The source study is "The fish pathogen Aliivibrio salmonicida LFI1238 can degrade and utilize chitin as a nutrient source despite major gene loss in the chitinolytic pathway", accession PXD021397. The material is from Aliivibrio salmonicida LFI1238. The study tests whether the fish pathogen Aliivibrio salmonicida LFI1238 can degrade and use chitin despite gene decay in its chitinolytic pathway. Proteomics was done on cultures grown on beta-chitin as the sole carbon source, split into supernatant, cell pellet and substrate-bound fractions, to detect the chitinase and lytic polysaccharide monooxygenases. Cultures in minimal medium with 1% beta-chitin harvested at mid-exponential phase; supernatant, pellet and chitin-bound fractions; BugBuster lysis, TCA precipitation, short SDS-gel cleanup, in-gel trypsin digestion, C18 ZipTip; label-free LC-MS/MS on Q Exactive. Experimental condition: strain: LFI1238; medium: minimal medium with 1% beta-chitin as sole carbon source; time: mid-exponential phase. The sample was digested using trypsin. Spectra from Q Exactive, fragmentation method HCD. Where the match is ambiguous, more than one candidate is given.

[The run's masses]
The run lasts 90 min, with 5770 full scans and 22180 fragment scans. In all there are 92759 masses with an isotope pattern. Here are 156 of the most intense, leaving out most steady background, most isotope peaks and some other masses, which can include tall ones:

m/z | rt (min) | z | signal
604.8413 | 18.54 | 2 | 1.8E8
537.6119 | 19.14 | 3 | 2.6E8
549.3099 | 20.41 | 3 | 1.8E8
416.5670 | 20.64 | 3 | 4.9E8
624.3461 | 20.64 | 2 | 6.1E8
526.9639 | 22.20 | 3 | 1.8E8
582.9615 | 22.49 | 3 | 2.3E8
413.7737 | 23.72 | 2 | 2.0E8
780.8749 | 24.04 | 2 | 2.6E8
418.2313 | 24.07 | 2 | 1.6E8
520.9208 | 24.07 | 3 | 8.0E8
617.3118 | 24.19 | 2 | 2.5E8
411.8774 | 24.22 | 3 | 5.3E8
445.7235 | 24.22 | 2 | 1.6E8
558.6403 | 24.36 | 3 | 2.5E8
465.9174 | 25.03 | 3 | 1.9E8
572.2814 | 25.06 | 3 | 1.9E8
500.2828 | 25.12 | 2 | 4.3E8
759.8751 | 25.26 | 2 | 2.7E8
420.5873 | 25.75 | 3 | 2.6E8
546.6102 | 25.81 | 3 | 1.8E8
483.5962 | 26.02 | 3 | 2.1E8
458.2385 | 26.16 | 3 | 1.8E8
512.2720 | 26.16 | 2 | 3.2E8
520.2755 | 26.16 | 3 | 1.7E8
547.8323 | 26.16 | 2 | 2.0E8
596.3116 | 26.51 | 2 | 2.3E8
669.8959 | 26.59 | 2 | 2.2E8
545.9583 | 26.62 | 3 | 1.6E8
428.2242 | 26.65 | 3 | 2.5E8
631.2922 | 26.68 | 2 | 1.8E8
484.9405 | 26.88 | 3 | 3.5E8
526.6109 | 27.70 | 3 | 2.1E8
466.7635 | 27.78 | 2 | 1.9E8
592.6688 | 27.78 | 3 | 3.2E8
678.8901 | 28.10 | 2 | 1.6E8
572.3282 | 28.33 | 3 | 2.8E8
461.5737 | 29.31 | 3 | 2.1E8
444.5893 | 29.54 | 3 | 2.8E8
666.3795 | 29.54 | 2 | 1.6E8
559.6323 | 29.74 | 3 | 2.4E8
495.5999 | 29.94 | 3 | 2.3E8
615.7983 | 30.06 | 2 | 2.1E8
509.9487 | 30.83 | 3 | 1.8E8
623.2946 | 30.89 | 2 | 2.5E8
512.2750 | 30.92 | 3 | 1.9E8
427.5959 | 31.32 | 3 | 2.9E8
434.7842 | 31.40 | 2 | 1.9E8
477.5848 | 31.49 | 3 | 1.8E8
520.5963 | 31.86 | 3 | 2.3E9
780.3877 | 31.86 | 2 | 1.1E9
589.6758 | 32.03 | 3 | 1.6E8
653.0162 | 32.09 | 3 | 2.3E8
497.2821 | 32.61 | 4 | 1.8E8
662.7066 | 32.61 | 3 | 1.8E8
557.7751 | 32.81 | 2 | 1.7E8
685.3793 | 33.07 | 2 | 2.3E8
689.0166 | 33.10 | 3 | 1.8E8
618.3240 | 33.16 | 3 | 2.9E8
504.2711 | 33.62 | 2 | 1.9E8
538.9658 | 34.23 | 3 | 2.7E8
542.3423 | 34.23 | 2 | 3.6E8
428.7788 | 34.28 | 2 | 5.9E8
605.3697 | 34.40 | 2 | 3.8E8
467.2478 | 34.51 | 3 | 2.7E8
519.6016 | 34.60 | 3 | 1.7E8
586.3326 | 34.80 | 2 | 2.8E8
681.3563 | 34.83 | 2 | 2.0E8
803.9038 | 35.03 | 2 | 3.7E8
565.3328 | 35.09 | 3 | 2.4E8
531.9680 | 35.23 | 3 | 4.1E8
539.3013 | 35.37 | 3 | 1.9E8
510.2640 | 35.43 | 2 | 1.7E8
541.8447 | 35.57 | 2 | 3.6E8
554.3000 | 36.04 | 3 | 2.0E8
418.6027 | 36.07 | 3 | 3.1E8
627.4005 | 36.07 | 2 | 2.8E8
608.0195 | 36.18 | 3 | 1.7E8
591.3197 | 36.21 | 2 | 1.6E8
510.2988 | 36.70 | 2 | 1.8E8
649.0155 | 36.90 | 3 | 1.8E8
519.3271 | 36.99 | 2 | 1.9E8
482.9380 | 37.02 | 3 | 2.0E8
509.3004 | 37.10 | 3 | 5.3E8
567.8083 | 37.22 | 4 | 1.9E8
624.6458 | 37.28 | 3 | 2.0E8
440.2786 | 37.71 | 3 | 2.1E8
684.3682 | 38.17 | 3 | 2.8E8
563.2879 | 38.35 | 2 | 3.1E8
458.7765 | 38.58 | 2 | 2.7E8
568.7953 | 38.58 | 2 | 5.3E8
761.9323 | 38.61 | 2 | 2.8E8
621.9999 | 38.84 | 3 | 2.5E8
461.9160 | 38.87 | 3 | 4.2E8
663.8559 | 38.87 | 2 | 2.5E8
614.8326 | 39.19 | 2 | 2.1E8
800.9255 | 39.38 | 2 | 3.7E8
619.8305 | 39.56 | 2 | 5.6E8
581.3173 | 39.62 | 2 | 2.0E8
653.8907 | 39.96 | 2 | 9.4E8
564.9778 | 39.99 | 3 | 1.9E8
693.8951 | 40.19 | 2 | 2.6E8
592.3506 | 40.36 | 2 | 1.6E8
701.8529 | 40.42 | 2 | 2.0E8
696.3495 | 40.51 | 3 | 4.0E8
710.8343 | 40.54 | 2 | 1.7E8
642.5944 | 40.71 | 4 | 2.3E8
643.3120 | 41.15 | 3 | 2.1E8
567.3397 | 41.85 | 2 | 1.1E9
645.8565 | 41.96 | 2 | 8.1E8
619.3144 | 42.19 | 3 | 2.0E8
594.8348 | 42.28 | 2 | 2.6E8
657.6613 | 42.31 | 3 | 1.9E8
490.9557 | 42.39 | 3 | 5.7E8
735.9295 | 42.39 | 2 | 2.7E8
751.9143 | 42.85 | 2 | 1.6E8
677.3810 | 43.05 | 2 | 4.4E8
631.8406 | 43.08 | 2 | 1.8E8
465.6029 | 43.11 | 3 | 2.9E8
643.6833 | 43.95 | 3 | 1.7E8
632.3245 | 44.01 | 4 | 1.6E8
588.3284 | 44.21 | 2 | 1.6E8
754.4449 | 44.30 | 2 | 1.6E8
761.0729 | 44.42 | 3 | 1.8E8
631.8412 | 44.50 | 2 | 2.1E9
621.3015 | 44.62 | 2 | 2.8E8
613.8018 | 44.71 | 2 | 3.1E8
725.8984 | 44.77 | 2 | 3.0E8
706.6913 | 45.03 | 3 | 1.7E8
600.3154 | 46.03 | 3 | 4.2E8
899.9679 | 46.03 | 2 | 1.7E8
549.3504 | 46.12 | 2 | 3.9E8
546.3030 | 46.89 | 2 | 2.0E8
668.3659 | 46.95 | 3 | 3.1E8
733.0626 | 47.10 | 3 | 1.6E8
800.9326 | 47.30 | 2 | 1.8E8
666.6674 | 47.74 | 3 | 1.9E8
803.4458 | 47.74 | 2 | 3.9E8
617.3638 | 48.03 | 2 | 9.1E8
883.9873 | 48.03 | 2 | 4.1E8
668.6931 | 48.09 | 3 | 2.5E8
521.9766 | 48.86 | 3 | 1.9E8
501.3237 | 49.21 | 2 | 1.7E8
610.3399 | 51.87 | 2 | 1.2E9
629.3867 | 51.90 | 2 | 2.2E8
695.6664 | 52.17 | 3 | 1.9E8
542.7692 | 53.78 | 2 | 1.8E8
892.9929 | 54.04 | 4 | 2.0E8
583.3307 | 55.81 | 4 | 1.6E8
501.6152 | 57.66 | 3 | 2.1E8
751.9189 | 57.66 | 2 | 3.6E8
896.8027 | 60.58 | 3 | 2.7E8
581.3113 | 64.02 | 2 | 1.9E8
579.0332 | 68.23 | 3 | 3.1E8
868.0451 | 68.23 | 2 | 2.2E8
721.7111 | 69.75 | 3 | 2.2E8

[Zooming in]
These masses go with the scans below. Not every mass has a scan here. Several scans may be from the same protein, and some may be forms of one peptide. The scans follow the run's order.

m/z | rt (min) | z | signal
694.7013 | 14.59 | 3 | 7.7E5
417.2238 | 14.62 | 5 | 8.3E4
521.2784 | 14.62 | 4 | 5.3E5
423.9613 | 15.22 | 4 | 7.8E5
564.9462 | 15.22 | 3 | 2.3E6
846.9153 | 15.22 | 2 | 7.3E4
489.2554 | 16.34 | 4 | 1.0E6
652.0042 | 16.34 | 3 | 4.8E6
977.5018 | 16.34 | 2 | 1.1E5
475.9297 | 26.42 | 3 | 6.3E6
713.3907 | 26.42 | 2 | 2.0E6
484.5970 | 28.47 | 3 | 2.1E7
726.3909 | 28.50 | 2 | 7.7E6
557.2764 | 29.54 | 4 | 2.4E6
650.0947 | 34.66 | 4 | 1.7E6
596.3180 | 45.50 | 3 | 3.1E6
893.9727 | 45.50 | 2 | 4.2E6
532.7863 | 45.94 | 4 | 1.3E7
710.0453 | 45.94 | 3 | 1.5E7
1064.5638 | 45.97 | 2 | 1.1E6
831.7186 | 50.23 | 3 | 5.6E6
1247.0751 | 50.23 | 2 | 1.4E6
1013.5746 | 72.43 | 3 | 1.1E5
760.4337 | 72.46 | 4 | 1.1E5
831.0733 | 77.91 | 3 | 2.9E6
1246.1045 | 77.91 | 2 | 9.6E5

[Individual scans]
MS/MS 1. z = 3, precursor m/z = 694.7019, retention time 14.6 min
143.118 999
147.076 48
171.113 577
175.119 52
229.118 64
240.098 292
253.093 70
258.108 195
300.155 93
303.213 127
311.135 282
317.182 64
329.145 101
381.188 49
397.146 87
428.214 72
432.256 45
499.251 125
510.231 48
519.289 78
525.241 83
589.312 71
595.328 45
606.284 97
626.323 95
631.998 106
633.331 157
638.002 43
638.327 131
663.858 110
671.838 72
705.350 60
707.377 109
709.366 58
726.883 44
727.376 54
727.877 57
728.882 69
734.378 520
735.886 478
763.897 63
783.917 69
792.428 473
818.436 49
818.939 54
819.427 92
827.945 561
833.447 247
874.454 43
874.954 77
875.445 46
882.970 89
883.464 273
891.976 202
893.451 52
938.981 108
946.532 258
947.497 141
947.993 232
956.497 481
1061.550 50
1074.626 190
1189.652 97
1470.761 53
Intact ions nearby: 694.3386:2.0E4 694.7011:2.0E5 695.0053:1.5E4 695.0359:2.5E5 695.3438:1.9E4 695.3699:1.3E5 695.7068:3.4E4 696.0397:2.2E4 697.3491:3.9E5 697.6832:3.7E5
Rank 1: AVEQALGSHDKLVTNSERK (confident)
Protein: Sialic acid synthase NeuB (neuB, B6EHB9)
Peaks accounted for: a2+ at 143.118, b2+ at 171.113, int(VE) at 229.118, int(EQ-H2O) at 240.098, int(HD) at 253.093, int(EQ) at 258.108, b3+ at 300.155, y2+ at 303.213, int(EQA-H2O) at 311.135, int(EQA) at 329.145, int(HDK) at 381.188, int(GSHD) at 397.146, b4+ at 428.214, y3+ at 432.256, b5+ at 499.251, y4+ at 519.289, y10++ at 595.328, y5+ at 633.331, y17+++ at 638.002, y11++ at 663.858, y12++ at 707.377, y13-H2O++ at 726.883, y13-NH3++ at 727.376, y13-NH3++ M+1 at 727.877, y6+ at 734.378, y13++ at 735.886, y14-NH3++ at 783.917, y14++ at 792.428, y15-H2O++ at 818.939, y15-NH3++ at 819.427, y15++ at 827.945, y7+ at 833.447, y16-H2O++ at 882.970, y16-NH3++ at 883.464, y16++ at 891.976, b9+ at 893.451, y8+ at 946.532, y17-H2O++ at 947.497, y17-H2O++ M+1 at 947.993, y17++ at 956.497, y9+ at 1074.626, y10+ at 1189.652, y13+ at 1470.761

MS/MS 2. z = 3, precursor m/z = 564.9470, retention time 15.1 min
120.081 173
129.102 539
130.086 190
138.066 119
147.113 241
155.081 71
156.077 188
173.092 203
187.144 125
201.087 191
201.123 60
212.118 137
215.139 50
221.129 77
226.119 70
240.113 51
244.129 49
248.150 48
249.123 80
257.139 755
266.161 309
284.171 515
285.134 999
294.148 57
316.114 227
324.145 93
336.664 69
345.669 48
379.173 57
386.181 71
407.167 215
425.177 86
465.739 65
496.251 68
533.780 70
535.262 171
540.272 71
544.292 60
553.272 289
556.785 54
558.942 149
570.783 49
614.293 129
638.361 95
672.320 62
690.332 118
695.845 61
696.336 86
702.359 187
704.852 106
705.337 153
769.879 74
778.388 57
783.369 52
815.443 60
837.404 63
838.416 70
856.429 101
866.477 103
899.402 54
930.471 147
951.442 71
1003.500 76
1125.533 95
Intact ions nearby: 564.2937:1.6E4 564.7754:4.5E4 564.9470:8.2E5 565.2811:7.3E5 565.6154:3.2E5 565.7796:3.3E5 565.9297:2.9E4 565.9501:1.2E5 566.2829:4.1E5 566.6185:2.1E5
Rank 1: HFTLDKNFHGPDHK (confident)
Protein: Sialic acid synthase NeuB (neuB, B6EHB9)
Peaks accounted for: imm F at 120.081, y1-H2O+ at 129.102, y1-NH3+ at 130.086, y1+ at 147.113, int(GP) at 155.081, int(TL-CO) at 187.144, int(TL) at 215.139, int(FT-CO) at 221.129, y4-NH3++ at 240.113, int(DK) at 244.129, int(FT) at 249.123, a2+ at 257.139, y2-H2O+ at 266.161, y2+ at 284.171, b2+ at 285.134, y6-H2O++ at 336.664, y6++ at 345.669, b3+ at 386.181, int(HGPD) at 407.167, y4+ at 496.251, y5-H2O+ at 535.262, y9++ at 540.272, y5+ at 553.272, p-H2O+++ at 558.942, b9++ at 570.783, b5+ at 614.293, y6-H2O+ at 672.320, y6+ at 690.332, y12-H2O++ at 695.845, y12++ at 704.852, b12++ at 705.337, y13-NH3++ at 769.879, y13++ at 778.388, y7+ at 837.404, b7-H2O+ at 838.416, b7+ at 856.429, y8+ at 951.442, b8+ at 1003.500

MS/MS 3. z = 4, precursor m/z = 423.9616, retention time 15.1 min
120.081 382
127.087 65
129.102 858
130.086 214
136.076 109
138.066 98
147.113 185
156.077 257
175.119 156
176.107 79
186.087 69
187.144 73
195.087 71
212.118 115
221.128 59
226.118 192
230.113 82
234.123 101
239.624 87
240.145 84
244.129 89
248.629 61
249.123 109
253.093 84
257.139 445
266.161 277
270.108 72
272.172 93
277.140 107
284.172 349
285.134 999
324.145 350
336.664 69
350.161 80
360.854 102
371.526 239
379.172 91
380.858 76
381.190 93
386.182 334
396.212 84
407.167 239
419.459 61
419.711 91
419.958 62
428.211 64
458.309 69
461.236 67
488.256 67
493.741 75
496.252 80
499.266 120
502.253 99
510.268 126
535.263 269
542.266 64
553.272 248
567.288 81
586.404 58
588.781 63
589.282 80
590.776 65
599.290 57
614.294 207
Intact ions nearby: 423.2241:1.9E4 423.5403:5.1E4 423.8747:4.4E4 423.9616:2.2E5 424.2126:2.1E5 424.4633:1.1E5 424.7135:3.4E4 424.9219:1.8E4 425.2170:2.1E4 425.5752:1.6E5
The same neutral mass as scan 2, in a different charge state and at about the same time. Recurring here: that scan's b2+, b3+, b5+, y1+, y2+, y4+ and y5+.
Rank 1: HFTLDKNFHGPDHK (confident)
Protein: Sialic acid synthase NeuB (neuB, B6EHB9)
Peaks accounted for: imm F at 120.081, y1-H2O+ at 129.102, y1-NH3+ at 130.086, y1+ at 147.113, int(HG) at 195.087, int(FT-CO) at 221.128, y4-H2O++ at 239.624, int(DK) at 244.129, y4++ at 248.629, int(FT) at 249.123, int(DH) at 253.093, a2+ at 257.139, y2-H2O+ at 266.161, int(GPD) at 270.108, y5++ at 277.140, y2+ at 284.172, b2+ at 285.134, y6-H2O++ at 336.664, b9+++ at 380.858, y3-H2O+ at 381.190, b3+ at 386.182, int(HGPD) at 407.167, p-H2O++++ at 419.459, p-H2O++++ M+1 at 419.711, p-H2O++++ M+2 at 419.958, b8-NH3++ at 493.741, y4+ at 496.252, b4+ at 499.266, b8++ at 502.253, y5-H2O+ at 535.263, y5+ at 553.272, y10-H2O++ at 588.781, y10-H2O++ M+1 at 589.282, b10-NH3++ at 590.776, b10++ at 599.290, b5+ at 614.294

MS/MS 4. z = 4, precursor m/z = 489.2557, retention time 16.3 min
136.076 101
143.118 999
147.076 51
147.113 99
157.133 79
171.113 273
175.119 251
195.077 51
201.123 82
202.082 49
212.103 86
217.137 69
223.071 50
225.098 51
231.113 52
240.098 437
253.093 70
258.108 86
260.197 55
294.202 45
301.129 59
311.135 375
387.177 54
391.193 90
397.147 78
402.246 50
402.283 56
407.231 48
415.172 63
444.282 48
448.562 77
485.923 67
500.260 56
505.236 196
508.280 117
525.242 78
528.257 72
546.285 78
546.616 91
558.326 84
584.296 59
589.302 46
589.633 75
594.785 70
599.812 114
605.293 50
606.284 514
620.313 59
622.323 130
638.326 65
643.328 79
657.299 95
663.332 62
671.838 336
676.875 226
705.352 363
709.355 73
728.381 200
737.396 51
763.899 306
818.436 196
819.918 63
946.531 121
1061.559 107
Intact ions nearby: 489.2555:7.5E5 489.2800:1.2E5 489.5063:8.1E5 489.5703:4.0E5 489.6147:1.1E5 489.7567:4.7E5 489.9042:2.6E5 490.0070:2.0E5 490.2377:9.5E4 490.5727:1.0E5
Against scan 1, this peptide measures about 128.09 Da lighter. Recurring here: scan 1's b2+. Shifted by that mass: scan 1's y2+ to 175.119 (y1+ here), y4+ to 391.193 (y3+ here), y5+ to 505.236 (y4+ here), y6+ to 606.284 (y5+ here), y7+ to 705.352 (y6+ here).
Rank 1: AVEQALGSHDKLVTNSER (confident)
Protein: Sialic acid synthase NeuB (neuB, B6EHB9)
Peaks accounted for: a2+ at 143.118, b2+ at 171.113, y1+ at 175.119, int(VT) at 201.123, int(NS) at 202.082, int(SH) at 225.098, int(EQ-H2O) at 240.098, int(HD) at 253.093, int(EQ) at 258.108, y3+ at 391.193, int(GSHD) at 397.147, y13+++ at 485.923, y4+ at 505.236, y10++ at 599.812, y5+ at 606.284, y11++ at 643.328, y12-NH3++ at 663.332, y12++ at 671.838, y6+ at 705.352, y13++ at 728.381, y14++ at 763.899, y7+ at 818.436, y8+ at 946.531, y9+ at 1061.559

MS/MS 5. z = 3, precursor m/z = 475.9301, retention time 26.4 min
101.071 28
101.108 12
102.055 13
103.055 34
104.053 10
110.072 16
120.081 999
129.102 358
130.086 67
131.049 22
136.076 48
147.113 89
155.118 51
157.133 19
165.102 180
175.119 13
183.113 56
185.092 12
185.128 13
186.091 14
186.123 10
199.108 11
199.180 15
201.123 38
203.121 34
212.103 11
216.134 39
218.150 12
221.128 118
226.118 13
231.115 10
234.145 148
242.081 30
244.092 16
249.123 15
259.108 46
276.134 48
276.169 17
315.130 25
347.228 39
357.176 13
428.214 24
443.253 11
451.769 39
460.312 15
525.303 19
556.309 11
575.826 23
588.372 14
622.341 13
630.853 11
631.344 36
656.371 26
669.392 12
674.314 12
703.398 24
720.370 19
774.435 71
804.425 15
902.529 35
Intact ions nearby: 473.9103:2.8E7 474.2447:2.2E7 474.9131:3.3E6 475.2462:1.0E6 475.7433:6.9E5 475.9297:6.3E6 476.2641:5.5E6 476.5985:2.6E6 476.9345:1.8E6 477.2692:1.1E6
Rank 1: FQTFKADQLISK (confident)
Protein: Sialic acid synthase NeuB (neuB, B6EHB9)
Peaks accounted for: imm Q at 101.071, imm K at 101.108, imm F at 120.081, y1-H2O+ at 129.102, y1-NH3+ at 130.086, y1+ at 147.113, int(IS-H2O) at 183.113, int(IS) at 201.123, y2-H2O+ at 216.134, int(TF-CO) at 221.128, int(TF-H2O) at 231.115, y2+ at 234.145, int(DQ) at 244.092, int(TF) at 249.123, b2-NH3+ at 259.108, b2+ at 276.134, int(FK) at 276.169, int(ADQ) at 315.130, y3+ at 347.228, int(DQL) at 357.176, int(ADQL) at 428.214, y8-NH3++ at 443.253, y8++ at 451.769, y4+ at 460.312, y9++ at 525.303, y10++ at 575.826, y5+ at 588.372, y11-H2O++ at 630.853, y6+ at 703.398, y7+ at 774.435, y8+ at 902.529

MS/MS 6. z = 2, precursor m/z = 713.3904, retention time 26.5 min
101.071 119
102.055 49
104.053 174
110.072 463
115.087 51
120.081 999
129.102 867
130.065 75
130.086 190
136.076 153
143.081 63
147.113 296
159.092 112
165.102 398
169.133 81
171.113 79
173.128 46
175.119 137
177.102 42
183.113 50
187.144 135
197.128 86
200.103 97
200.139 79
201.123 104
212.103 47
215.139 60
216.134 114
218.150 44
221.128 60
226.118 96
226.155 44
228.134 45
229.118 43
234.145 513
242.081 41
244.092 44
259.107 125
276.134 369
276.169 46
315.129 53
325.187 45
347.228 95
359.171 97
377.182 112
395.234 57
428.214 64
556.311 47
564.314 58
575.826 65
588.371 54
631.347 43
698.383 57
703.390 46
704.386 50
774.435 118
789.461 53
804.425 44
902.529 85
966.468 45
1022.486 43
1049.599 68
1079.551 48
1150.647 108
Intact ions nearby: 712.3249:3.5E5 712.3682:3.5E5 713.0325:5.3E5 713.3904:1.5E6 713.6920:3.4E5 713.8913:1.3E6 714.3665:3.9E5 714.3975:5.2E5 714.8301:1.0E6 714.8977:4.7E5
Same neutral mass as scan 5, in a different charge state and at about the same time. Recurring here: that scan's b2+, y1+, y2+, y3+, y5+, y7+, y8+ and y10++.
Rank 1: FQTFKADQLISK (confident)
Protein: Sialic acid synthase NeuB (neuB, B6EHB9)
Peaks accounted for: imm Q at 101.071, imm F at 120.081, y1-H2O+ at 129.102, y1-NH3+ at 130.086, y1+ at 147.113, int(IS-CO) at 173.128, int(IS-H2O) at 183.113, int(KA) at 200.139, int(IS) at 201.123, y2-H2O+ at 216.134, y2+ at 234.145, int(DQ) at 244.092, b2-NH3+ at 259.107, b2+ at 276.134, int(FK) at 276.169, int(ADQ) at 315.129, y3+ at 347.228, b3-H2O+ at 359.171, b3+ at 377.182, int(ADQL) at 428.214, y10++ at 575.826, y5+ at 588.371, y11-NH3++ at 631.347, p-H2O++ at 704.386, y7+ at 774.435, y8+ at 902.529, b8+ at 966.468, y9+ at 1049.599, b9+ at 1079.551, y10+ at 1150.647

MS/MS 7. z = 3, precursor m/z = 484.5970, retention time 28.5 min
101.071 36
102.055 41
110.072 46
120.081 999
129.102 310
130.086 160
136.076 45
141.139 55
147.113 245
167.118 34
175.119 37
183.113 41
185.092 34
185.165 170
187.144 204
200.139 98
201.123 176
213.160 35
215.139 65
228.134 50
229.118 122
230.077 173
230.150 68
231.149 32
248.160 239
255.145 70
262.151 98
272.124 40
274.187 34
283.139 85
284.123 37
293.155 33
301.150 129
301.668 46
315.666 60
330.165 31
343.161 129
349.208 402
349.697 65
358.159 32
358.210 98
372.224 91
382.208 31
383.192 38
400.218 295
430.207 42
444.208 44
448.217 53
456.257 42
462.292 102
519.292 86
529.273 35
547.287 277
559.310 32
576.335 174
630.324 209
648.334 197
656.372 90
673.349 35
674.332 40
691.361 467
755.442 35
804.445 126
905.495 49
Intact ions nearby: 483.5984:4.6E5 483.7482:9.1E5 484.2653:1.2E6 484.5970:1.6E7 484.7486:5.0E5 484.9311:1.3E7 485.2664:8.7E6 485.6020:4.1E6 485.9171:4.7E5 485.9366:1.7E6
Rank 1: KGDVFTLDNITTK (confident)
Protein: Sialic acid synthase NeuB (neuB, B6EHB9)
Peaks accounted for: imm F at 120.081, y1-H2O+ at 129.102, y1-NH3+ at 130.086, y1+ at 147.113, int(TL-CO) at 187.144, int(NI-CO) at 200.139, int(LD-CO) at 201.123, int(TL) at 215.139, int(NI) at 228.134, int(LD) at 229.118, int(DN) at 230.077, y2-H2O+ at 230.150, y2+ at 248.160, int(GDV) at 272.124, b3-H2O+ at 283.139, b3-NH3+ at 284.123, b3+ at 301.150, b6-H2O++ at 315.666, int(TLD) at 330.165, int(LDN) at 343.161, y3+ at 349.208, a4+ at 372.224, b4-H2O+ at 382.208, b4-NH3+ at 383.192, b4+ at 400.218, int(TLDN) at 444.208, y4+ at 462.292, a5+ at 519.292, b5-H2O+ at 529.273, b5+ at 547.287, y5-NH3+ at 559.310, y5+ at 576.335, b6-H2O+ at 630.324, b6+ at 648.334, y6-H2O+ at 673.349, y6-NH3+ at 674.332, y6+ at 691.361, y7+ at 804.445, y8+ at 905.495

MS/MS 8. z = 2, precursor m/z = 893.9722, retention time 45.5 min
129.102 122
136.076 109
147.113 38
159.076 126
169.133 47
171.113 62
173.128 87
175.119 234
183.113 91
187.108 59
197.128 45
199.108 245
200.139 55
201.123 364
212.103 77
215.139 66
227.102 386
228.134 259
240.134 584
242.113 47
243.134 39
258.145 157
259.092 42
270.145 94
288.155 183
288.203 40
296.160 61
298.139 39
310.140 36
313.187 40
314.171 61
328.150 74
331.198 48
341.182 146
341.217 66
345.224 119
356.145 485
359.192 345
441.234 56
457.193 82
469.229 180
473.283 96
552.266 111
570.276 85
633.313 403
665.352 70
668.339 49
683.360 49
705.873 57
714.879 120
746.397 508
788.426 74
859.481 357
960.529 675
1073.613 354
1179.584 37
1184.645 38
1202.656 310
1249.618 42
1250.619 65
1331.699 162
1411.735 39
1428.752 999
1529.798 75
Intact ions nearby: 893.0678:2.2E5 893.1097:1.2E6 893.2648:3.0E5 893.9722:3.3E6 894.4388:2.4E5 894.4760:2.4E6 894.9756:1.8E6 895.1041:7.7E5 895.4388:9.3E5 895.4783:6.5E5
Rank 1: ASVTPEELTLLC[Carbamidomethyl]QGIR (confident)
Protein: Sialic acid synthase NeuB (neuB, B6EHB9)
Peaks accounted for: b2+ at 159.076, int(GI) at 171.113, int(VT-CO) at 173.128, y1+ at 175.119, int(VT-H2O) at 183.113, int(SV) at 187.108, int(LT-H2O) at 197.128, int(TP) at 199.108, int(VT) at 201.123, int(LT) at 215.139, int(PE) at 227.102, b3-H2O+ at 240.134, int(EL) at 243.134, b3+ at 258.145, int(EE) at 259.092, int(SVT-H2O) at 270.145, int(SVT) at 288.155, y2+ at 288.203, int(TPE-H2O) at 310.140, int(TPE) at 328.150, a4+ at 331.198, b4-H2O+ at 341.182, y3+ at 345.224, int(PEE) at 356.145, b4+ at 359.192, int(TPEE) at 457.193, int(PEEL) at 469.229, y4+ at 473.283, int(PEELT) at 570.276, y5+ at 633.313, int(PEELTL) at 683.360, y12-H2O++ at 705.873, y12++ at 714.879, y6+ at 746.397, y7+ at 859.481, y8+ at 960.529, y9+ at 1073.613, y10-H2O+ at 1184.645, y10+ at 1202.656, y11+ at 1331.699, y12-NH3+ at 1411.735, y12+ at 1428.752, y13+ at 1529.798

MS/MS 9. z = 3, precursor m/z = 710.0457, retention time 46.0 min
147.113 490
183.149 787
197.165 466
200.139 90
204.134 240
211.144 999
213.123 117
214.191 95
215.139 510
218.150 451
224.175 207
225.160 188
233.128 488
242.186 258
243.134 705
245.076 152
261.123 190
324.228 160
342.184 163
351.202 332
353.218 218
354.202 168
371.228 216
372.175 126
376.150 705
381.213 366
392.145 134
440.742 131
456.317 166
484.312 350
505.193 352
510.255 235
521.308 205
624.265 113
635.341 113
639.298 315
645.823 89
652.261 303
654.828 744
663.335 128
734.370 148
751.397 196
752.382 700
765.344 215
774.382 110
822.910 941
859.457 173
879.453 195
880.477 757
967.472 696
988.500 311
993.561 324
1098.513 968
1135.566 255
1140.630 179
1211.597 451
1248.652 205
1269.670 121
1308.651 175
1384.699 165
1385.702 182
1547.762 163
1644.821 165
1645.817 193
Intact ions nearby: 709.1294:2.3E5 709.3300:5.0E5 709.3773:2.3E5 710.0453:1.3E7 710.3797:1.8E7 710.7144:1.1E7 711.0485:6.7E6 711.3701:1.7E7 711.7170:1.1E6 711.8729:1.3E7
Rank 1: KLELPYDEFIKLEEYAK (confident)
Protein: Sialic acid synthase NeuB (neuB, B6EHB9)
Peaks accounted for: y1+ at 147.113, int(LP-CO) at 183.149, y2-H2O+ at 200.139, int(LP) at 211.144, a2+ at 214.191, int(LE-CO) at 215.139, y2+ at 218.150, b2-H2O+ at 224.175, b2-NH3+ at 225.160, int(PY-CO) at 233.128, b2+ at 242.186, int(LE) at 243.134, int(DE) at 245.076, int(PY) at 261.123, b3-H2O+ at 353.218, b3-NH3+ at 354.202, b3+ at 371.228, int(LEE) at 372.175, int(PYD) at 376.150, y3+ at 381.213, int(DEF) at 392.145, y7++ at 440.742, a4+ at 456.317, b4+ at 484.312, int(PYDE) at 505.193, y4+ at 510.255, y10++ at 635.341, y5+ at 639.298, int(PYDEF) at 652.261, y6-H2O+ at 734.370, y6+ at 752.382, int(PYDEFI) at 765.344, y12++ at 774.382, y13++ at 822.910, b7+ at 859.457, y14++ at 879.453, y7+ at 880.477, b8+ at 988.500, y8+ at 993.561, b9+ at 1135.566, y9+ at 1140.630, b10+ at 1248.652, y10+ at 1269.670, y11+ at 1384.699, y11+ M+1 at 1385.702, y12+ at 1547.762, y13+ at 1644.821, y13+ M+1 at 1645.817

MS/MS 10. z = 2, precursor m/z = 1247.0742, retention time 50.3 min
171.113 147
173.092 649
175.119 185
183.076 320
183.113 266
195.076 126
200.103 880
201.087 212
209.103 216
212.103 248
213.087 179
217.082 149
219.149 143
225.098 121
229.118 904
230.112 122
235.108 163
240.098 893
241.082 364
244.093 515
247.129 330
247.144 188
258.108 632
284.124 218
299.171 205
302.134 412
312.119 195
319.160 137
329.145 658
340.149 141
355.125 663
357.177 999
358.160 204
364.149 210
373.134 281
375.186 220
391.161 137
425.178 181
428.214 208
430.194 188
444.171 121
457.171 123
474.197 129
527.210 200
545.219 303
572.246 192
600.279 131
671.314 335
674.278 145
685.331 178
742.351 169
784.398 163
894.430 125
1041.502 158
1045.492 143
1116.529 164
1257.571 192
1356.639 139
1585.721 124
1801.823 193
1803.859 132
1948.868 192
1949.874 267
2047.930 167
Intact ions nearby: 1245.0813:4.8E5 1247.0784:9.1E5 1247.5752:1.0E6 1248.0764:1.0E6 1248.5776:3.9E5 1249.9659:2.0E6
Rank 1: TAEQDFSEDQLIAHSEFVAQEV (confident)
Protein: Sialic acid synthase NeuB (neuB, B6EHB9)
Peaks accounted for: b2+ at 173.092, y2-H2O+ at 229.118, y2+ at 247.129, b3-H2O+ at 284.124, int(VAQ) at 299.171, b3+ at 302.134, int(AEQ) at 329.145, int(EQD-H2O) at 355.125, y3-H2O+ at 357.177, y3-NH3+ at 358.160, int(FSE) at 364.149, int(EQD) at 373.134, y3+ at 375.186, int(QDF) at 391.161, int(AHSE) at 425.178, y4-H2O+ at 428.214, b4+ at 430.194, int(AEQD) at 444.171, b5-H2O+ at 527.210, b5+ at 545.219, b6-H2O+ at 674.278, y14-H2O++ at 784.398, y9+ at 1045.492, y10+ at 1116.529, b14+ at 1585.721, b17+ at 1948.868, b17+ M+1 at 1949.874, b18+ at 2047.930

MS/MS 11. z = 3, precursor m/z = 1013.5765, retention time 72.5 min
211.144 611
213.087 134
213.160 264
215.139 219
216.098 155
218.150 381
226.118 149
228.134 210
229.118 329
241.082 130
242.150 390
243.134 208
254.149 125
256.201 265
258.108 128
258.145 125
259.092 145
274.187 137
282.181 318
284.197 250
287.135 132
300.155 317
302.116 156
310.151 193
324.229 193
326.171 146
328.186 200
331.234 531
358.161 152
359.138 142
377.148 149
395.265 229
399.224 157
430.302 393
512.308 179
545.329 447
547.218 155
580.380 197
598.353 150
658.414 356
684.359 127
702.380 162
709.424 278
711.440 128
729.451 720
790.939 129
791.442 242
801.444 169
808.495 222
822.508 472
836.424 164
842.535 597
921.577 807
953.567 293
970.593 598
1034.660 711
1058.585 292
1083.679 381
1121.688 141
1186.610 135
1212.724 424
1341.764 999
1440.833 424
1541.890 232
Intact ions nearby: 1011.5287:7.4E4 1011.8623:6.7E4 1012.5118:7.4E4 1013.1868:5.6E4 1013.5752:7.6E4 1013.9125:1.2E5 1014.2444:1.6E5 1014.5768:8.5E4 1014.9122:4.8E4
Rank 1: LPIAGKEIVISTGM[Oxidation]ATVEEIQLALDVLAK (confident)
Protein: Sialic acid synthase NeuB (neuB, B6EHB9)
Peaks accounted for: b2+ at 211.144, int(IV) at 213.160, int(EI-CO) at 215.139, y2+ at 218.150, int(VE) at 229.118, int(EE-H2O) at 241.082, int(IQ) at 242.150, int(EI) at 243.134, int(KE) at 258.145, int(EE) at 259.092, b6-NH3++ at 282.181, int(VLA) at 284.197, int(ALD) at 300.155, b3+ at 324.229, int(LDV) at 328.186, y3+ at 331.234, int(VEE) at 358.161, int(TGM[Oxidation]A) at 377.148, b4+ at 395.265, int(ALDV) at 399.224, y4+ at 430.302, y5+ at 545.329, b6+ at 580.380, y11-NH3++ at 598.353, y6+ at 658.414, b7+ at 709.424, y7-H2O+ at 711.440, y7+ at 729.451, b16-H2O++ at 790.939, b16-H2O++ M+1 at 791.442, b8+ at 822.508, y8+ at 842.535, b9+ at 921.577, y9-NH3+ at 953.567, y9+ at 970.593, b10+ at 1034.660, y10+ at 1083.679, b11+ at 1121.688, y11+ at 1212.724, y12+ at 1341.764, y13+ at 1440.833, y14+ at 1541.890

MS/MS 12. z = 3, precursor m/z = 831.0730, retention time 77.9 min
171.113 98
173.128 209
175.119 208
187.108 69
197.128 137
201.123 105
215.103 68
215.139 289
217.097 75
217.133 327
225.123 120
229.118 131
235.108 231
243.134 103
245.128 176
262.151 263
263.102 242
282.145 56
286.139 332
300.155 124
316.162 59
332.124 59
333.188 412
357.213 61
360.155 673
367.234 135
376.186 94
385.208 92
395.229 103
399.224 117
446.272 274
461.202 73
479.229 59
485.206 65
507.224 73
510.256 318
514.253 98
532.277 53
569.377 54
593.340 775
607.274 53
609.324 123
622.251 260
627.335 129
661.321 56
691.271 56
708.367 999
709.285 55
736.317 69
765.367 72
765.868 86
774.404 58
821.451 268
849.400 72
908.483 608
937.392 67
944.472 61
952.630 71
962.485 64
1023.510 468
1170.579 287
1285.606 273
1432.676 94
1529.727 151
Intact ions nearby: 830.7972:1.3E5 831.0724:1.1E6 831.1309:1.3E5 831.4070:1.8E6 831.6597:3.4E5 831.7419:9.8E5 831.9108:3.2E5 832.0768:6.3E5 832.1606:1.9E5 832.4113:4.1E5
Rank 1: EIGLDVFSTPFDFDSIDFLASR (confident)
Protein: Sialic acid synthase NeuB (neuB, B6EHB9)
Peaks accounted for: int(IG) at 171.113, int(SI-CO) at 173.128, y1+ at 175.119, int(DV-CO) at 187.108, int(SI) at 201.123, int(DV) at 215.103, a2+ at 215.139, int(FS-H2O) at 217.097, int(PF-CO) at 217.133, b2-H2O+ at 225.123, int(LD) at 229.118, int(FS) at 235.108, b2+ at 243.134, int(PF) at 245.128, y2+ at 262.151, int(FD) at 263.102, b3-H2O+ at 282.145, int(GLD) at 286.139, b3+ at 300.155, y3-NH3+ at 316.162, y3+ at 333.188, int(PFD) at 360.155, int(IDF) at 376.186, int(GLDV) at 385.208, b4-H2O+ at 395.229, int(IGLD) at 399.224, y4+ at 446.272, int(TPFD) at 461.202, int(PFDF) at 507.224, b5-H2O+ at 510.256, y5+ at 593.340, b6-H2O+ at 609.324, int(PFDFD) at 622.251, b6+ at 627.335, y6+ at 708.367, int(PFDFDS) at 709.285, y13++ at 765.367, y13++ M+1 at 765.868, b7+ at 774.404, y7+ at 821.451, y8+ at 908.483, b9-H2O+ at 944.472, b9+ at 962.485, y9+ at 1023.510, y10+ at 1170.579, y11+ at 1285.606, y12+ at 1432.676, y13+ at 1529.727

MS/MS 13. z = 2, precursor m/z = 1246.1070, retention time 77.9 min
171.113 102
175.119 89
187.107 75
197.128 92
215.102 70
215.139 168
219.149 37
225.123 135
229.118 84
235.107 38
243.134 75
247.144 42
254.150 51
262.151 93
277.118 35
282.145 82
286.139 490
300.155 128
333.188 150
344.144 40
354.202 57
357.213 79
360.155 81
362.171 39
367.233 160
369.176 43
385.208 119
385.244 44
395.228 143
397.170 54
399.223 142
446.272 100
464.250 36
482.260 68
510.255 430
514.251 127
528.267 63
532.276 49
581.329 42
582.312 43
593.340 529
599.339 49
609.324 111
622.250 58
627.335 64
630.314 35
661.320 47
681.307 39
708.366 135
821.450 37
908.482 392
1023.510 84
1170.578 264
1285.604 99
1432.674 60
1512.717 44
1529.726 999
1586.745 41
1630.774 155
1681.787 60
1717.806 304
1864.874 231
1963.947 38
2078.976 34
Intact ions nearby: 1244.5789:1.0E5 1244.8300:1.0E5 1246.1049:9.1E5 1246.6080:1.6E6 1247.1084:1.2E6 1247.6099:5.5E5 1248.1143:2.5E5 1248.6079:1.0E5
Same neutral mass as scan 12, at another charge and at about the same time. Recurring here: scan 12's y6+, y7+, y8+, y9+, y10+, y11+, y12+ and y13+.
Rank 1: EIGLDVFSTPFDFDSIDFLASR (confident)
Protein: Sialic acid synthase NeuB (neuB, B6EHB9)
Peaks accounted for: int(IG) at 171.113, y1+ at 175.119, int(DV-CO) at 187.107, int(DV) at 215.102, a2+ at 215.139, int(VF-CO) at 219.149, b2-H2O+ at 225.123, int(LD) at 229.118, int(FS) at 235.107, b2+ at 243.134, int(VF) at 247.144, y2+ at 262.151, b3-H2O+ at 282.145, int(GLD) at 286.139, b3+ at 300.155, y3+ at 333.188, int(PFD) at 360.155, int(DVF) at 362.171, int(GLDV) at 385.208, b4-H2O+ at 395.228, int(IGLD) at 399.223, y4+ at 446.272, b5-H2O+ at 510.255, b5+ at 528.267, y5+ at 593.340, a6+ at 599.339, b6-H2O+ at 609.324, int(PFDFD) at 622.250, b6+ at 627.335, y6+ at 708.366, y7+ at 821.450, y8+ at 908.482, y9+ at 1023.510, y10+ at 1170.578, y11+ at 1285.604, y12+ at 1432.674, y13+ at 1529.726, y14+ at 1630.774, y15+ at 1717.806, y16+ at 1864.874, y17+ at 1963.947, y18+ at 2078.976

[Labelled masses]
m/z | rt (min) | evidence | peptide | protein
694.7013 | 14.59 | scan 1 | AVEQALGSHDKLVTNSERK | neuB
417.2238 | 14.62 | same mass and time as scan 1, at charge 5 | AVEQALGSHDKLVTNSERK | neuB
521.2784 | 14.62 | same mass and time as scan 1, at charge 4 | AVEQALGSHDKLVTNSERK | neuB
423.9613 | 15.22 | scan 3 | HFTLDKNFHGPDHK | neuB
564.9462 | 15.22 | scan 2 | HFTLDKNFHGPDHK | neuB
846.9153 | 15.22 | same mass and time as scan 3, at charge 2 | HFTLDKNFHGPDHK | neuB
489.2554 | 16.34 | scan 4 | AVEQALGSHDKLVTNSER | neuB
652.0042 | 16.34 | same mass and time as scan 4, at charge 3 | AVEQALGSHDKLVTNSER | neuB
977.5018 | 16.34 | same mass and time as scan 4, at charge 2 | AVEQALGSHDKLVTNSER | neuB
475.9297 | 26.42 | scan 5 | FQTFKADQLISK | neuB
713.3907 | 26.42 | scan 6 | FQTFKADQLISK | neuB
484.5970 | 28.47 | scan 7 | KGDVFTLDNITTK | neuB
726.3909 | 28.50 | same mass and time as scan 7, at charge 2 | KGDVFTLDNITTK | neuB
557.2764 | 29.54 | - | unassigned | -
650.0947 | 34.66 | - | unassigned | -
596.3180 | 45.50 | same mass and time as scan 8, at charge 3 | ASVTPEELTLLC[Carbamidomethyl]QGIR | neuB
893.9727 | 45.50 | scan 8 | ASVTPEELTLLC[Carbamidomethyl]QGIR | neuB
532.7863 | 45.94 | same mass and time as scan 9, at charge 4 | KLELPYDEFIKLEEYAK | neuB
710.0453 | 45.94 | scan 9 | KLELPYDEFIKLEEYAK | neuB
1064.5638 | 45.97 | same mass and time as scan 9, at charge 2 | KLELPYDEFIKLEEYAK | neuB
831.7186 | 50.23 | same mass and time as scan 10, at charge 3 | TAEQDFSEDQLIAHSEFVAQEV | neuB
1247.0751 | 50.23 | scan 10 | TAEQDFSEDQLIAHSEFVAQEV | neuB
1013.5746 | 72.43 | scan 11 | LPIAGKEIVISTGM[Oxidation]ATVEEIQLALDVLAK | neuB
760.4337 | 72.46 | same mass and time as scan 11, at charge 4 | LPIAGKEIVISTGM[Oxidation]ATVEEIQLALDVLAK | neuB
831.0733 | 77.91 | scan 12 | EIGLDVFSTPFDFDSIDFLASR | neuB
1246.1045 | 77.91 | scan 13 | EIGLDVFSTPFDFDSIDFLASR | neuB

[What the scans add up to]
- Scans 1, 2, 3, 4, 5, 6, 7, 8, 9, 10, 11, 12 and 13: 10 peptides of Sialic acid synthase NeuB (neuB, B6EHB9). These scans cover residues 38-49, 73-111, 135-163, 230-278, 295-307 and 325-346 of its 346 residues.